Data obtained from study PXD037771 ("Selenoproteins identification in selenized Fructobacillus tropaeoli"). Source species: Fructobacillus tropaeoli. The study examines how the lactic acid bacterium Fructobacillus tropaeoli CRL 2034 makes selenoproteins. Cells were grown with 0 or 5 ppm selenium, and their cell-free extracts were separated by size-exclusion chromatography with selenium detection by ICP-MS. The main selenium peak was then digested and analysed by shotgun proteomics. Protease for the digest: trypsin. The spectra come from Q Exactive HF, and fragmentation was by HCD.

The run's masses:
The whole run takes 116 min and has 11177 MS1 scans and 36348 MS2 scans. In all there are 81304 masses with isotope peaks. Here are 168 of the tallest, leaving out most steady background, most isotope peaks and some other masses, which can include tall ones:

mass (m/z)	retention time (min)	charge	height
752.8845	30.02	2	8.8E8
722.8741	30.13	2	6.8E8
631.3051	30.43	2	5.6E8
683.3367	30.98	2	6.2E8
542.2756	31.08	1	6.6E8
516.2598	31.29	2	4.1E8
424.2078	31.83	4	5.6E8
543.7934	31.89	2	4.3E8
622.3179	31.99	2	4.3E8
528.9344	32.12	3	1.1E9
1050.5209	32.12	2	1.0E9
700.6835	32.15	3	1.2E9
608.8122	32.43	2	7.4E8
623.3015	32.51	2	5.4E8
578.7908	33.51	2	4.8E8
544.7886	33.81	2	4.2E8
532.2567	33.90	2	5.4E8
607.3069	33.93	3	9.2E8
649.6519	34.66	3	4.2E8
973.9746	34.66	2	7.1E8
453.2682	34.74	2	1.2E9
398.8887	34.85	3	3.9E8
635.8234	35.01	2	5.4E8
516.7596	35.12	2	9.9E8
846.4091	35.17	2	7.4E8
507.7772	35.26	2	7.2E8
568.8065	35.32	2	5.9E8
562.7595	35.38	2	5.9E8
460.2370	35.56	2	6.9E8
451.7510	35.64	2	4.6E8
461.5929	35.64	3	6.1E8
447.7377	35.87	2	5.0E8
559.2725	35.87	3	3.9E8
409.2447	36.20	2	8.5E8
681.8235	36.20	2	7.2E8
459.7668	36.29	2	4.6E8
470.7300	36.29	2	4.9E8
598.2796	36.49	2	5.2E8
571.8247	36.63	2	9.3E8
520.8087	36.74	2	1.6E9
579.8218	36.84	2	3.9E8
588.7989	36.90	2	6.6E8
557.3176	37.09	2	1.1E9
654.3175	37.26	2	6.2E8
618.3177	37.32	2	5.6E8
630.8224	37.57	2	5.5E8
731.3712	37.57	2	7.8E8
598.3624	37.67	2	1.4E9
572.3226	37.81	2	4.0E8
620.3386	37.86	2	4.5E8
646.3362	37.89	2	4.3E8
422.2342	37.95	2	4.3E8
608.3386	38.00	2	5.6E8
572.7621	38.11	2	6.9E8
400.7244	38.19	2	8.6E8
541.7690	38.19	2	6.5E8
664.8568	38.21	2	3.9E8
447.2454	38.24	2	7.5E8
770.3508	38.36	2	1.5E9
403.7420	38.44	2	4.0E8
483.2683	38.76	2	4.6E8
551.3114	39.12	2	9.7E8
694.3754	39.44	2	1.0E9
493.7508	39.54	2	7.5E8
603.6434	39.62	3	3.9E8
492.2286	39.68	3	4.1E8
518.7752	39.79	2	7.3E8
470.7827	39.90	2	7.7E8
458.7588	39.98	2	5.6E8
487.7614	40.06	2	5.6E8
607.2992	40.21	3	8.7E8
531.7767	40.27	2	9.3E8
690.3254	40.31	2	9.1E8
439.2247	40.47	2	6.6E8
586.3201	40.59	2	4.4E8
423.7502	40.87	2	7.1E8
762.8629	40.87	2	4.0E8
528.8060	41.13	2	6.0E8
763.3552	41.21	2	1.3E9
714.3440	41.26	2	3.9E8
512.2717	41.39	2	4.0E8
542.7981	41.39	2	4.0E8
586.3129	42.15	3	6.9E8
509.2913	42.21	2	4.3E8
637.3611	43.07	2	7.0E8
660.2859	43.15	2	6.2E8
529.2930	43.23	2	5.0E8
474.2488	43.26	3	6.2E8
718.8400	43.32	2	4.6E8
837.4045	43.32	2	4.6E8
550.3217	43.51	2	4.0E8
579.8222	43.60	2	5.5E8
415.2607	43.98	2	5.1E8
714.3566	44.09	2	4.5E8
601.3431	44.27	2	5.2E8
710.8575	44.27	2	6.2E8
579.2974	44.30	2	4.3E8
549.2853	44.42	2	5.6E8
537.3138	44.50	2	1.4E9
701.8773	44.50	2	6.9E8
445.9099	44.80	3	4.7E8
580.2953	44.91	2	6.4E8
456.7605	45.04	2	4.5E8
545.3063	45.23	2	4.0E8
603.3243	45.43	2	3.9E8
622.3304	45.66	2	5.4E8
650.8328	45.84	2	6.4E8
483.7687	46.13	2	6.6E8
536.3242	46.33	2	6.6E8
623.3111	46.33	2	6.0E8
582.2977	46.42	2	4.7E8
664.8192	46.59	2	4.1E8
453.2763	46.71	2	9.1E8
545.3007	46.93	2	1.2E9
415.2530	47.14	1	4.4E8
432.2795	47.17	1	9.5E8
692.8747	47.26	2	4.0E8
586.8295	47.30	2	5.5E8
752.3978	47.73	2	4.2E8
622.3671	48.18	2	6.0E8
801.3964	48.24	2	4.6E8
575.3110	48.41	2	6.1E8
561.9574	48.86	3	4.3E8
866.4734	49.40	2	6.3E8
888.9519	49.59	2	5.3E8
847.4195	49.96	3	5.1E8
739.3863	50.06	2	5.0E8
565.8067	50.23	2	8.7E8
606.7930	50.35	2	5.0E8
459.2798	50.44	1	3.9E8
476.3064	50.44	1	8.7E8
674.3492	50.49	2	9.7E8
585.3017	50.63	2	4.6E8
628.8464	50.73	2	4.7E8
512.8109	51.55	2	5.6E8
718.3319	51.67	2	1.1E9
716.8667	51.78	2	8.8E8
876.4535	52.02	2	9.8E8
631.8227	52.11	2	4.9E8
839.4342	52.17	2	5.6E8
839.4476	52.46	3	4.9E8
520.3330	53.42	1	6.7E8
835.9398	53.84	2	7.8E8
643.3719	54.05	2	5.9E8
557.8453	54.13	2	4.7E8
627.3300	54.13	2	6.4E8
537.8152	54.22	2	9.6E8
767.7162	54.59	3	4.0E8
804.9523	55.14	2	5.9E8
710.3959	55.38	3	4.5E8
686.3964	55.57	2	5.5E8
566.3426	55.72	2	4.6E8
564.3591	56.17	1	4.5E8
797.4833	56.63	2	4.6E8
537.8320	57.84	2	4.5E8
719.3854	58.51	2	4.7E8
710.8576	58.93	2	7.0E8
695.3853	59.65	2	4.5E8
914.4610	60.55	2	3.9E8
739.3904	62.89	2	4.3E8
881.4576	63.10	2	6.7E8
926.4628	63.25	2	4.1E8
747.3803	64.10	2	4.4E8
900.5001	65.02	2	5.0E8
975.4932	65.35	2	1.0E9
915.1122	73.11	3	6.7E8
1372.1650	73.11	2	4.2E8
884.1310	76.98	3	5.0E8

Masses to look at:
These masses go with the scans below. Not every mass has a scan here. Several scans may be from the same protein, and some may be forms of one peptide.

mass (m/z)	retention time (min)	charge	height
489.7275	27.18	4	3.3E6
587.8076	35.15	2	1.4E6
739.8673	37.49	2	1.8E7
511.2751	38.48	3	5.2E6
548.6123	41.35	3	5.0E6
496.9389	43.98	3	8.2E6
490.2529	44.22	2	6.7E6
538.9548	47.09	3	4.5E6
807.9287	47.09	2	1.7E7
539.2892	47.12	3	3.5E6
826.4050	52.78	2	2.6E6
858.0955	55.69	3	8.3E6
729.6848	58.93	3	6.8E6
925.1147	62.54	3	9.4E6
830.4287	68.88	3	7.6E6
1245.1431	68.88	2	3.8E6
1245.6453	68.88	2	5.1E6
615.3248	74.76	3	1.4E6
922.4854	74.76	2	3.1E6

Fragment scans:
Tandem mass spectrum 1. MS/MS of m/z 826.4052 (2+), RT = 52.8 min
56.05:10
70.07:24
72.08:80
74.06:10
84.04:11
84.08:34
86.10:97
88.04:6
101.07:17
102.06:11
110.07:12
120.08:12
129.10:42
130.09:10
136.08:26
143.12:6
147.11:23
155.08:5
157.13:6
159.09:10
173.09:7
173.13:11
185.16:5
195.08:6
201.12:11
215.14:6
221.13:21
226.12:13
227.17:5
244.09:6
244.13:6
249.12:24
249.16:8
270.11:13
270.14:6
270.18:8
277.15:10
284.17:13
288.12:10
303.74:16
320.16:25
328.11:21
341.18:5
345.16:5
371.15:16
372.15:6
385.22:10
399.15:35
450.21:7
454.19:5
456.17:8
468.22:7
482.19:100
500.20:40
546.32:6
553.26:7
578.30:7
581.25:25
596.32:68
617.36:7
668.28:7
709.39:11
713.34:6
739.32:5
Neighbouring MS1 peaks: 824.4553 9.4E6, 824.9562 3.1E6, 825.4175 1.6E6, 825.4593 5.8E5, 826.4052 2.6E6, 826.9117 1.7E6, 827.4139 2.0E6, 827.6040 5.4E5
Assignments: y1+ (147.11); y2+ (284.17); y3+ (385.22); y5+ (596.32); y6+ (709.39); b3+ (328.11); b4+ (399.15); b5+ (500.20); y1-H2O+ (129.10); y1-NH3+ (130.09); y5-H2O+ (578.30); b2-H2O+ (195.08); b5-H2O+ (482.19); b6-H2O+ (581.25); b7-H2O+ (668.28); b8-H2O+ (739.32); a1+ (84.04); a4+ (371.15); int. AT-H2O (155.08); int. AT (173.09); int. TV-CO (173.13); int. TV (201.12); int. TDA-H2O (270.11); int. TDA (288.12); int. SAW (345.16); int. PNTH (450.21); immonium P (70.07); immonium V (72.08); immonium T (74.06); immonium K-NH3 (84.08); immonium L/I (86.10); immonium D (88.04); immonium Q (101.07); immonium H (110.07); immonium W (159.09)
Matches:
- (pyro)-QTDATVSAWLPNTHK 99%
From: Permease component (ProW) (R53137_KAKDMLNK_01396, A0ABN9YXW1)

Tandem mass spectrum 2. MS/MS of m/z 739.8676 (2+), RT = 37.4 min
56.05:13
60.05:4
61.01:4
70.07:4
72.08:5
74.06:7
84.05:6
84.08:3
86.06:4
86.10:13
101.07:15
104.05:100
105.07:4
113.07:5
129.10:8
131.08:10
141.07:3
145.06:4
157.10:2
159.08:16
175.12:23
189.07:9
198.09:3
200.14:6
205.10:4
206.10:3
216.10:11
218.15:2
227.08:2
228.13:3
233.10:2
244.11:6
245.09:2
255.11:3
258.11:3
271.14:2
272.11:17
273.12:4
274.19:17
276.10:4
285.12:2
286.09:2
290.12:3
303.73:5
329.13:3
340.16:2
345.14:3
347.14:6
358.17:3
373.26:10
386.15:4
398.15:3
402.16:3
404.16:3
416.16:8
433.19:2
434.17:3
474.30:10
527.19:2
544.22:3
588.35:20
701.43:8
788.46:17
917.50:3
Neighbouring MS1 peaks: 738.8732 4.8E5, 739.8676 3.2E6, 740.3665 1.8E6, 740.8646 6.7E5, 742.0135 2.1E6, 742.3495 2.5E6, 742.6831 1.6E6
Assignments: y1+ (175.12); y2+ (274.19); y3+ (373.26); y4+ (474.30); y5+ (588.35); y6+ (701.43); y7+ (788.46); y8+ (917.50); b2+ (159.08); b3+ (290.12); b4+ (347.14); b5+ (434.17); b2-H2O+ (141.07); b3-H2O+ (272.11); b4-H2O+ (329.13); b5-H2O+ (416.16); b6-H2O+ (544.22); a2+ (131.08); int. GS (145.06); int. MG (189.07); int. SQ-H2O (198.09); int. IN-CO (200.14); int. TM-CO (205.10); int. SQ (216.10); int. IN (228.13); int. TM (233.10); int. GSQ-H2O (255.11); int. QE (258.11); int. GSQ (273.12); int. MGS (276.10); int. SQE (345.14); int. GSQE (402.16); int. MGSQ (404.16); immonium S (60.05); immonium V (72.08); immonium T (74.06); immonium E-H2O (84.05); immonium L/I (86.10); immonium Q (101.07); immonium M (104.05)
Matches:
- GTMGSQESINTVVR 99%
From: Permease component (ProW) (R53137_KAKDMLNK_01396, A0ABN9YXW1)

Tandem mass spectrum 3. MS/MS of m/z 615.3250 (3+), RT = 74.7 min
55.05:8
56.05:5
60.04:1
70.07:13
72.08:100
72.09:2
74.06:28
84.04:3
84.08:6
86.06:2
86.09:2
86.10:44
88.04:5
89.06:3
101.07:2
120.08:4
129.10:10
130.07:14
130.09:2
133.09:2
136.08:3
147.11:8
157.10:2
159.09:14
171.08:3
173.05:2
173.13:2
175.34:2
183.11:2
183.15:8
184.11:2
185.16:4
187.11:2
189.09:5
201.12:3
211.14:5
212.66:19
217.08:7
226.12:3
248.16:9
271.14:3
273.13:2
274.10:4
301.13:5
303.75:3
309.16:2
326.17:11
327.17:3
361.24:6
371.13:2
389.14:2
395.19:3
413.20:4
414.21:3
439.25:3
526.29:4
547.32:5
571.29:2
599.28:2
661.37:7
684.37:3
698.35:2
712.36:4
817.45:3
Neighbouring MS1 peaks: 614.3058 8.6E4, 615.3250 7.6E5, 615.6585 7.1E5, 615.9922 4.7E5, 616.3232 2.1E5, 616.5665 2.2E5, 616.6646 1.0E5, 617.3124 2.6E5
Assignments: y1+ (147.11); y1++ (74.06); y2+ (248.16); y3+ (361.24); y4+ (547.32); y5+ (661.37); y7+ (817.45); b2+ (211.14); b4+ (439.25); b5+ (526.29); b6+ (712.36); y1-H2O+ (129.10); y1-NH3+ (130.09); a2+ (183.15); a6+ (684.37); int. GV (157.10); int. DG (173.05); int. VT-CO (173.13); int. VT-H2O (183.11); int. TD-CO (189.09); int. VT (201.12); int. TD (217.08); int. GVN (271.14); int. NW-CO (273.13); int. TDG (274.10); int. NW (301.13); int. PID (326.17); int. DSW-H2O (371.13); int. DSW (389.14); int. PIDS (413.20); int. NWL (414.21); int. PIDSW (599.28); int. PIDSWV (698.35); immonium S (60.04); immonium P (70.07); immonium V (72.08); immonium K-NH3 (84.08); immonium L/I (86.10); immonium D (88.04); immonium W (159.09)
Matches:
- LPIDSWVTDGVNWLTK 99%
From: Permease component (ProW) (R53137_KAKDMLNK_01396, A0ABN9YXW1)

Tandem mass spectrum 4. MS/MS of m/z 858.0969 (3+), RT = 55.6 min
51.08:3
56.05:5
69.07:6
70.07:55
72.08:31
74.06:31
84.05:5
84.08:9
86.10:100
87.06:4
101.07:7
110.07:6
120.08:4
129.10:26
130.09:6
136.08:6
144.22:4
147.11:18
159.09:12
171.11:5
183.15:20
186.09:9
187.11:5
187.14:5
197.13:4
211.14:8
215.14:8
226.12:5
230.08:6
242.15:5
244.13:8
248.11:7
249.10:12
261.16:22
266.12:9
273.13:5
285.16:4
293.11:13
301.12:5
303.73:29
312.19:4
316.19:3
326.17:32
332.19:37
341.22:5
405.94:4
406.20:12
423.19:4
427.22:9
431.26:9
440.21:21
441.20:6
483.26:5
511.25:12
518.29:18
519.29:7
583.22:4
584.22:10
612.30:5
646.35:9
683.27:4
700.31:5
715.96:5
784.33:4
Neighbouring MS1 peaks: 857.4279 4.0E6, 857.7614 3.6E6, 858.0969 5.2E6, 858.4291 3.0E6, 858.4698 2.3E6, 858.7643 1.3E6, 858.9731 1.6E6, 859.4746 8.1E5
Assignments: y1+ (147.11); y1++ (74.06); y2+ (261.16); y3+ (332.19); y4+ (431.26); y5+ (518.29); y6+ (646.35); b2+ (266.12); b5++ (301.12); b6+ (700.31); y1-H2O+ (129.10); y1-NH3+ (130.09); y2-NH3+ (244.13); b2-H2O+ (248.11); b2-NH3+ (249.10); b5-H2O+ (583.22); b5-NH3+ (584.22); b6-NH3+ (683.27); b7-NH3+ (784.33); a1+ (101.07); int. AV (171.11); int. PL-CO (183.15); int. NA (186.09); int. SV (187.11); int. TI-CO (187.14); int. TI-H2O (197.13); int. PL (211.14); int. TI (215.14); int. DN (230.08); int. NAV (285.16); int. ITP (312.19); int. TIT (316.19); int. PLD (326.17); int. TPLD (427.22); int. PLDN (440.21); int. PLDNA (511.25); immonium P (70.07); immonium V (72.08); immonium Q-NH3 (84.05); immonium K-NH3 (84.08); immonium L/I (86.10); immonium N (87.06); immonium H (110.07); immonium Y (136.08); immonium W (159.09)
Matches:
- QHGYDVTITPLDNAVNWQSVANK selected as M+2 90%
From: Permease component (ProW) (R53137_KAKDMLNK_01396, A0ABN9YXW1)

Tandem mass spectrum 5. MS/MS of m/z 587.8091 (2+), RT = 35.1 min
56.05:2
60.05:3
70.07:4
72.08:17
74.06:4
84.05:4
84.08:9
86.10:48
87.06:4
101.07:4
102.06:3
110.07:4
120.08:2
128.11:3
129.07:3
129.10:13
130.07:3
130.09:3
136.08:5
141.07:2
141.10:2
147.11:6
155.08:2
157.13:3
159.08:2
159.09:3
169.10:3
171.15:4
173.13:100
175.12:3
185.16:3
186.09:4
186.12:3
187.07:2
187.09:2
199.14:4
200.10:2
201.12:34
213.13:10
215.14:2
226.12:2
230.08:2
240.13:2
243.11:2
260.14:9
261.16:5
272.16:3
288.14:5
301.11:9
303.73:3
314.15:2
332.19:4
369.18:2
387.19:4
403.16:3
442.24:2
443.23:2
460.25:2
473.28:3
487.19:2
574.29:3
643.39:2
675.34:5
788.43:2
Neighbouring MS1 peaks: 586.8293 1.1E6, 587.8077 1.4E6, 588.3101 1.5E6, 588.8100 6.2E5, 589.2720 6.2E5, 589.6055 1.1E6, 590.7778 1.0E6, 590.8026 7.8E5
Assignments: y1+ (147.11); y2+ (261.16); y3+ (332.19); y4+ (460.25); y5+ (574.29); y6+ (675.34); y7+ (788.43); b2+ (201.12); b3+ (272.16); b4+ (387.19); y1-H2O+ (129.10); y1-NH3+ (130.09); y4-H2O+ (442.24); y4-NH3+ (443.23); b4-H2O+ (369.18); a1+ (60.05); a2+ (173.13); int. AD-CO (159.08); int. AN (186.09); int. AD (187.07); int. QA (200.10); int. LT (215.14); int. NQ (243.11); int. NQA (314.15); immonium T (74.06); immonium Q-NH3 (84.05); immonium K-NH3 (84.08); immonium L/I (86.10); immonium N (87.06); immonium Q (101.07)
Matches:
- SIADLTNQANK 99%
From: Permease component (ProW) (R53137_KAKDMLNK_01396, A0ABN9YXW1)

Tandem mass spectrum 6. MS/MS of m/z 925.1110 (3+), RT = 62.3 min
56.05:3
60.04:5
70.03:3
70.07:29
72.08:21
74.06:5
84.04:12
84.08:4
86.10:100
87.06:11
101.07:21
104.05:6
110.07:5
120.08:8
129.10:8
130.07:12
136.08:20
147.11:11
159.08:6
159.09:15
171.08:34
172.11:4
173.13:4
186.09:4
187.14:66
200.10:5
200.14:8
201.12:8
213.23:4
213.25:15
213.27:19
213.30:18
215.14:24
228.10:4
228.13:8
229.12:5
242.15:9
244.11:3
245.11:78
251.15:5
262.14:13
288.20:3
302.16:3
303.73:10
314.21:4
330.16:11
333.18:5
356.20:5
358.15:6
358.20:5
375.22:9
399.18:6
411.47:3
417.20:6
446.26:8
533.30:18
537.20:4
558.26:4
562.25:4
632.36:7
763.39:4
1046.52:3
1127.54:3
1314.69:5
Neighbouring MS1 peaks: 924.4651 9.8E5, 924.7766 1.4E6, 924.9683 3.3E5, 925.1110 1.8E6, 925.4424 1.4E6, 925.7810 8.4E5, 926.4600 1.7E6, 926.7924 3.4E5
Assignments: y1+ (147.11); y1++ (74.06); y2+ (262.14); y3+ (375.22); y4+ (446.26); y5+ (533.30); y6+ (632.36); y7+ (763.39); b2+ (215.14); b3+ (330.16); b4+ (417.20); y1-H2O+ (129.10); y2-NH3+ (245.11); y3-NH3+ (358.20); b4-H2O+ (399.18); b5-H2O+ (562.25); a2+ (187.14); int. AS (159.08); int. QA-CO (172.11); int. LS-CO (173.13); int. QA (200.10); int. NL-CO (200.14); int. LS (201.12); int. NL (228.13); int. ID (229.12); int. LQ (242.15); int. GW (244.11); int. GWN (358.15); immonium S (60.04); immonium V (72.08); immonium Q-NH3 (84.04); immonium K-NH3 (84.08); immonium L/I (86.10); immonium N (87.06); immonium Q (101.07); immonium M (104.05); immonium Y (136.08); immonium W (159.09)
Matches:
- TIDSYGNLSGWNLQASSSGAMVSALDK selected as M+1 85%
From: Permease component (ProW) (R53137_KAKDMLNK_01396, A0ABN9YXW1)

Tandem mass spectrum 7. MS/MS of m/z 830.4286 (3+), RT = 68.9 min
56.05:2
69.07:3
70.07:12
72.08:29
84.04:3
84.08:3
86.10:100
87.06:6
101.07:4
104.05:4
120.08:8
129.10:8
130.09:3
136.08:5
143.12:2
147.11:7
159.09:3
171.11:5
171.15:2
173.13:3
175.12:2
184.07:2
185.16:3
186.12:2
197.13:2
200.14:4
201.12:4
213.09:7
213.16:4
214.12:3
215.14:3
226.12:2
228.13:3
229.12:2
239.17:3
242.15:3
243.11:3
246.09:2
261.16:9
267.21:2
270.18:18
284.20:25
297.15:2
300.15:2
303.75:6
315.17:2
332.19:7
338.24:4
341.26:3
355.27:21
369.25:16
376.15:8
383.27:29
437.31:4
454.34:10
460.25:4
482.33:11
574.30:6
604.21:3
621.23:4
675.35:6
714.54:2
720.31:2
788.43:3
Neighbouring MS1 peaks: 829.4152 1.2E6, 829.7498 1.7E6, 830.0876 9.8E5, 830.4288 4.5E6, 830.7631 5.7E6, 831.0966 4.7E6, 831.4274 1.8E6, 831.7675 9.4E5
Relative to scan 5, this peptide measures about 1314.66 Da heavier. Recurring here: that scan's y1+, y2+, y3+, y4+, y5+, y6+ and y7+.
Assignments: y1+ (147.11); y2+ (261.16); y3+ (332.19); y4+ (460.25); y5+ (574.30); y6+ (675.35); y7+ (788.43); b2+ (171.11); b3+ (284.20); b4+ (383.27); b5+ (482.33); y1-H2O+ (129.10); y1-NH3+ (130.09); y3-NH3+ (315.17); a2+ (143.12); a4+ (355.27); a5+ (454.34); int. SI-CO (173.13); int. LV-CO (185.16); int. NV-CO (186.12); int. VP (197.13); int. SI (201.12); int. PD (213.09); int. LV (213.16); int. NV (214.12); int. LT (215.14); int. DL (229.12); int. NQ (243.11); int. MN (246.09); int. GLV (270.18); int. IAD (300.15); int. GLVV (369.25); int. PDY (376.15); int. PDYMN (621.23); int. PDYMNV (720.31); immonium P (70.07); immonium V (72.08); immonium Q-NH3 (84.04); immonium K-NH3 (84.08); immonium L/I (86.10); immonium N (87.06); immonium Q (101.07); immonium M (104.05); immonium Y (136.08)
Matches:
- LGLVVPDYMNVNSIADLTNQANK 99%
From: Permease component (ProW) (R53137_KAKDMLNK_01396, A0ABN9YXW1)

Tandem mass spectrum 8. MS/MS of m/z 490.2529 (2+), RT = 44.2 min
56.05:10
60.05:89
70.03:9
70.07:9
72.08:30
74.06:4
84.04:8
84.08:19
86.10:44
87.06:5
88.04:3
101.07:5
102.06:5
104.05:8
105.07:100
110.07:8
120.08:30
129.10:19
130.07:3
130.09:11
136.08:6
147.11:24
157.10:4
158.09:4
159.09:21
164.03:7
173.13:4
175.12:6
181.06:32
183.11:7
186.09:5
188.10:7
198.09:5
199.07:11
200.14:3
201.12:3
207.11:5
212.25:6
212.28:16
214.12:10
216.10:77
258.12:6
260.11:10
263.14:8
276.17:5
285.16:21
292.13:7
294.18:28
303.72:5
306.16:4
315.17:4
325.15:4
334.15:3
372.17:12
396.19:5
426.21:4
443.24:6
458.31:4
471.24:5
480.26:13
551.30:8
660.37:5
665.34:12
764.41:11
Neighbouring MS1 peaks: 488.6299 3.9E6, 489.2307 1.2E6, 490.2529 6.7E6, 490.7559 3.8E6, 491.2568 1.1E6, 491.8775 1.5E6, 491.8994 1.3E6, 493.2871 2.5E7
Assignments: y1+ (147.11); y2+ (294.18); y3+ (480.26); y4+ (551.30); y5+ (665.34); y6+ (764.41); b2+ (216.10); b3+ (315.17); y1-H2O+ (129.10); y1-NH3+ (130.09); y2-H2O+ (276.17); b2-H2O+ (198.09); b2-NH3+ (199.07); a1+ (60.05); a2+ (188.10); int. NA-CO (158.09); int. NA (186.09); int. VN (214.12); int. AW (258.12); int. VNA (285.16); int. WF-CO (306.16); int. WF (334.15); int. NAW (372.17); int. VNAW (471.24); immonium V (72.08); immonium Q-NH3 (84.04); immonium K-NH3 (84.08); immonium N (87.06); immonium Q (101.07); immonium F (120.08); immonium W (159.09)
Matches:
- SQVNAWFK 99%
From: Permease component (ProW) (R53137_KAKDMLNK_01396, A0ABN9YXW1)

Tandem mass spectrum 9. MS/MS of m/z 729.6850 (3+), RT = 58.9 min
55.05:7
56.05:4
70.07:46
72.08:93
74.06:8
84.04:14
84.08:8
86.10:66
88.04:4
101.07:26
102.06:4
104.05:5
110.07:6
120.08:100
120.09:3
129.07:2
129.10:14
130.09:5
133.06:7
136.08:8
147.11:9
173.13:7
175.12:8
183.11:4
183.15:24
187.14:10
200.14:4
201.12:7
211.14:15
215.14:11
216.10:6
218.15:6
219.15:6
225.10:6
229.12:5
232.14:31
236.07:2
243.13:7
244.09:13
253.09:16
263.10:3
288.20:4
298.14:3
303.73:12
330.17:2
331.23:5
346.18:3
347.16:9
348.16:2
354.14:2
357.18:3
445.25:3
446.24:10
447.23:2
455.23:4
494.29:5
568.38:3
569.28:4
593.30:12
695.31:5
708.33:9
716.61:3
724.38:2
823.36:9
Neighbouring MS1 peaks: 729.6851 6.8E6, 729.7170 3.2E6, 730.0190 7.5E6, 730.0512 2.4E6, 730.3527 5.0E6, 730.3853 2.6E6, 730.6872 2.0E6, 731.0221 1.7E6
Assignments: nothing assigned
Matches: none found

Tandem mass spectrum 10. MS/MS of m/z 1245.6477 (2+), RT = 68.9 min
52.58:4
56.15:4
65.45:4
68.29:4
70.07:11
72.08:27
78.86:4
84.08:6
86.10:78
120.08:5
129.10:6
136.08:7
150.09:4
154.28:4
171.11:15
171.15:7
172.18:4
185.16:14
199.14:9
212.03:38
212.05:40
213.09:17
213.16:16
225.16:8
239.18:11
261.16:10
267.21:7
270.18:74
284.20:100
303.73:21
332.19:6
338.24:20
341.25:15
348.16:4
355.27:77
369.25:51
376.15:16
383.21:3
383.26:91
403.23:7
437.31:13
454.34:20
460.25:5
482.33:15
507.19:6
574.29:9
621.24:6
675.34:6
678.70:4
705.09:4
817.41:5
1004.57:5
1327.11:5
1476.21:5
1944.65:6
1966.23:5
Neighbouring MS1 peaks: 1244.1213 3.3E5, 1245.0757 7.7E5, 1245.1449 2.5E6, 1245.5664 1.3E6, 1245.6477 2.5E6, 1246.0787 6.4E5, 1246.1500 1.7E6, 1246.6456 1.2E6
Assignments: y2+ (261.16); y3+ (332.19); y4+ (460.25); y5+ (574.29); y6+ (675.34); b2+ (171.11); b3+ (284.20); b4+ (383.26); b5+ (482.33); y1-H2O+ (129.10); a4+ (355.27); a5+ (454.34); int. GLV (270.18); int. GLVV (369.25); int. PDY (376.15); int. PDYM (507.19); immonium P (70.07); immonium V (72.08); immonium K-NH3 (84.08); immonium L/I (86.10); immonium Y (136.08)
Matches:
- LGLVVPDYMNVNSIADLTNQANK selected as M+1 85%
From: Permease component (ProW) (R53137_KAKDMLNK_01396, A0ABN9YXW1)

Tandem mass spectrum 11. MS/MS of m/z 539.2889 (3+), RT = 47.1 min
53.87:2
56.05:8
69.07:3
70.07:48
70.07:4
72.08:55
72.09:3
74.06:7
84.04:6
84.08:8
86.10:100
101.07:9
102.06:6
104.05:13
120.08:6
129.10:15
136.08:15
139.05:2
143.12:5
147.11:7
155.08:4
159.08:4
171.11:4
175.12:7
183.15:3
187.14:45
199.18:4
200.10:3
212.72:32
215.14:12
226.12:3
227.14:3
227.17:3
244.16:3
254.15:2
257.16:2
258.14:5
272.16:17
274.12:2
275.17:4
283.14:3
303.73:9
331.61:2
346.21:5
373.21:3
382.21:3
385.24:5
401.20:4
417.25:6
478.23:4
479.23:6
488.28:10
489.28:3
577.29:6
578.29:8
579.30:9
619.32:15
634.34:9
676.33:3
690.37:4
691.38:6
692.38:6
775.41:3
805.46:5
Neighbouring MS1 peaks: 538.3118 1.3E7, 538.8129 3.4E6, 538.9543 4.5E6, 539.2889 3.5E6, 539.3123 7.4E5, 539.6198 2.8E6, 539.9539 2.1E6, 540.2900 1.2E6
Assignments: y1+ (147.11); y1++ (74.06); y2+ (275.17); y3+ (346.21); y4+ (417.25); y5+ (488.28); y6+ (619.32); y8+ (775.41); b2+ (215.14); b4+ (373.21); y1-H2O+ (129.10); y2-H2O+ (257.16); y2-NH3+ (258.14); a2+ (187.14); int. GI-CO (143.12); int. PG (155.08); int. TG (159.08); int. GI (171.11); int. AQ (200.10); int. PGA (226.12); int. ITG (272.16); int. MAA (274.12); int. PGAG (283.14); int. PGAGV (382.21); int. ITGI (385.24); int. TGIE (401.20); immonium P (70.07); immonium V (72.08); immonium E-H2O (84.04); immonium K-NH3 (84.08); immonium L/I (86.10); immonium Q (101.07); immonium E (102.06); immonium M (104.05)
Matches:
- TITGIEPGAGVMAAAQK selected as M+1 98%
From: Permease component (ProW) (R53137_KAKDMLNK_01396, A0ABN9YXW1)

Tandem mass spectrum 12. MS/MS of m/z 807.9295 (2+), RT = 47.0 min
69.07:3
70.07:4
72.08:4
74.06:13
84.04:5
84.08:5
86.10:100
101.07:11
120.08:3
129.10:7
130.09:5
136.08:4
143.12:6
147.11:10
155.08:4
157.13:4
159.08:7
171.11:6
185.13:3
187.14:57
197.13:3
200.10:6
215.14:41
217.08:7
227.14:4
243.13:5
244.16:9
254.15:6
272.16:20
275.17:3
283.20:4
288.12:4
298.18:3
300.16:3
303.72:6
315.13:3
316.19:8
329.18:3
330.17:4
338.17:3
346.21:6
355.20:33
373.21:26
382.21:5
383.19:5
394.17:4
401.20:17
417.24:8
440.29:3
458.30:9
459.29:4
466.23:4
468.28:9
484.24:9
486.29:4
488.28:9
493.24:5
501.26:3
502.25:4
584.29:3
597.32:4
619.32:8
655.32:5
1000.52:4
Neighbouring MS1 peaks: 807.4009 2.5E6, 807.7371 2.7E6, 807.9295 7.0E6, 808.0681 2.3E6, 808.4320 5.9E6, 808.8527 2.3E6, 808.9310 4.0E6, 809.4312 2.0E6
Assignments: y1+ (147.11); y2+ (275.17); y3+ (346.21); y4+ (417.24); y5+ (488.28); y6+ (619.32); y11+ (1000.52); b2+ (215.14); b3+ (316.19); b4+ (373.21); b5+ (486.29); y1-H2O+ (129.10); y1-NH3+ (130.09); y3-NH3+ (329.18); b2-H2O+ (197.13); b3-H2O+ (298.18); b4-H2O+ (355.20); b5-H2O+ (468.28); b6-H2O+ (597.32); a1+ (74.06); a2+ (187.14); a5+ (458.30); int. GI-CO (143.12); int. PG (155.08); int. TG (159.08); int. GI (171.11); int. AQ (200.10); int. IE (243.13); int. ITG-H2O (254.15); int. ITG (272.16); int. GIE (300.16); int. PGAGV (382.21); int. TGIE (401.20); immonium P (70.07); immonium V (72.08); immonium E-H2O (84.04); immonium K-NH3 (84.08); immonium L/I (86.10); immonium Q (101.07)
Matches:
- TITGIEPGAGVMAAAQK 99%
From: Permease component (ProW) (R53137_KAKDMLNK_01396, A0ABN9YXW1)

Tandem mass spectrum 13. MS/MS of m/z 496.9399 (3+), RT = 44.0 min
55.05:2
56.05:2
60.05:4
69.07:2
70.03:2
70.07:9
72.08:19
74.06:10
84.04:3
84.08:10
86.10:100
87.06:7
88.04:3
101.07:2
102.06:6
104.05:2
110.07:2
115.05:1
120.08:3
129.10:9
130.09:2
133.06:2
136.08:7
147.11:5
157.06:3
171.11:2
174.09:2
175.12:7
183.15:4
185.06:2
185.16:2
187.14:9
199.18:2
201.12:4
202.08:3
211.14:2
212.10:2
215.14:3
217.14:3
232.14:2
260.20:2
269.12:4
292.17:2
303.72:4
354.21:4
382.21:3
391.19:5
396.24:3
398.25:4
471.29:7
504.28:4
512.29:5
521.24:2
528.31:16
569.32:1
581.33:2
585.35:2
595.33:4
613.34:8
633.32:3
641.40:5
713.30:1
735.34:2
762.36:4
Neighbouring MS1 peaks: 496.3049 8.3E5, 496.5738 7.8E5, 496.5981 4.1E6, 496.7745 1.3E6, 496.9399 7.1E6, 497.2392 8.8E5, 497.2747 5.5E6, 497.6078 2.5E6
Assignments: y1+ (147.11); y1++ (74.06); y2+ (260.20); y4+ (471.29); y5+ (528.31); y6+ (641.40); b2+ (292.17); b4+ (521.24); b6+ (735.34); y1-H2O+ (129.10); y1-NH3+ (130.09); int. LG (171.11); int. PN (212.10); int. GPN (269.12); int. LGPN (382.21); immonium P (70.07); immonium V (72.08); immonium K-NH3 (84.08); immonium L/I (86.10); immonium N (87.06); immonium D (88.04); immonium Y (136.08)
Matches:
- YKNDVDLLGPNLK 99%
From: Permease component (ProW) (R53137_KAKDMLNK_01396, A0ABN9YXW1)

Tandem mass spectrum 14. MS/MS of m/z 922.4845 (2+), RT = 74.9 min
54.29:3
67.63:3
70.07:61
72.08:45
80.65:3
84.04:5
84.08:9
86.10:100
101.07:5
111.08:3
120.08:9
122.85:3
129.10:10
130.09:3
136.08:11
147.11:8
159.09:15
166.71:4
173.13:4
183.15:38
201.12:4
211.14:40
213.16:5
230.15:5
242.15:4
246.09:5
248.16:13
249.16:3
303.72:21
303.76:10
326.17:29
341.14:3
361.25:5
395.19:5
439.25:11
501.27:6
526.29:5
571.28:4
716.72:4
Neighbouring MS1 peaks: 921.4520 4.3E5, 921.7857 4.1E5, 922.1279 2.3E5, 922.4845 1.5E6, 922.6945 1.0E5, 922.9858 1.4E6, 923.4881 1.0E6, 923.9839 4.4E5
The same neutral mass as scan 3, in a different charge state and at about the same time. Recurring here: scan 3's b2+, b4+, b5+, y1+, y2+ and y3+.
Assignments: y1+ (147.11); y2+ (248.16); y3+ (361.25); b2+ (211.14); b4+ (439.25); b5+ (526.29); y1-H2O+ (129.10); y1-NH3+ (130.09); y2-H2O+ (230.15); a2+ (183.15); int. VT-CO (173.13); int. VT (201.12); int. PID (326.17); immonium P (70.07); immonium V (72.08); immonium K-NH3 (84.08); immonium L/I (86.10); immonium W (159.09)
Matches:
- LPIDSWVTDGVNWLTK 90%
From: Permease component (ProW) (R53137_KAKDMLNK_01396, A0ABN9YXW1)

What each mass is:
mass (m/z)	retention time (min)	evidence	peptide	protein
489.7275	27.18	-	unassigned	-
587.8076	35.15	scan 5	SIADLTNQANK	Permease component (ProW) (A0ABN9YXW1)
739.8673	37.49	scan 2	GTMGSQESINTVVR	Permease component (ProW) (A0ABN9YXW1)
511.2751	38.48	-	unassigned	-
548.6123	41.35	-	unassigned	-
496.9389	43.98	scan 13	YKNDVDLLGPNLK	Permease component (ProW) (A0ABN9YXW1)
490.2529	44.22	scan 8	SQVNAWFK	Permease component (ProW) (A0ABN9YXW1)
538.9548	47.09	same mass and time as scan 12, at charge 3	TITGIEPGAGVMAAAQK	Permease component (ProW) (A0ABN9YXW1)
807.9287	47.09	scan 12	TITGIEPGAGVMAAAQK	Permease component (ProW) (A0ABN9YXW1)
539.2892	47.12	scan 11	TITGIEPGAGVMAAAQK selected as M+1	Permease component (ProW) (A0ABN9YXW1)
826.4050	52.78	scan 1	(pyro)-QTDATVSAWLPNTHK	Permease component (ProW) (A0ABN9YXW1)
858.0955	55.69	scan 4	QHGYDVTITPLDNAVNWQSVANK selected as M+2	Permease component (ProW) (A0ABN9YXW1)
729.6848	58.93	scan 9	unassigned	-
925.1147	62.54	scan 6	TIDSYGNLSGWNLQASSSGAMVSALDK selected as M+1	Permease component (ProW) (A0ABN9YXW1)
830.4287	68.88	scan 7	LGLVVPDYMNVNSIADLTNQANK	Permease component (ProW) (A0ABN9YXW1)
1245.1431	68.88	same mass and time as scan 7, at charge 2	LGLVVPDYMNVNSIADLTNQANK	Permease component (ProW) (A0ABN9YXW1)
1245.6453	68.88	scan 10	LGLVVPDYMNVNSIADLTNQANK selected as M+1	Permease component (ProW) (A0ABN9YXW1)
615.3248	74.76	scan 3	LPIDSWVTDGVNWLTK	Permease component (ProW) (A0ABN9YXW1)
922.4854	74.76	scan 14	LPIDSWVTDGVNWLTK	Permease component (ProW) (A0ABN9YXW1)

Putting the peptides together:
- Scans 1, 2, 3, 4, 5, 6, 7, 8, 10, 11, 12, 13 and 14: 10 peptides of Permease component (ProW) (R53137_KAKDMLNK_01396, A0ABN9YXW1). These scans cover residues 10-25, 344-381, 387-399, 403-469, 501-514 and 564-571 of its 571 residues.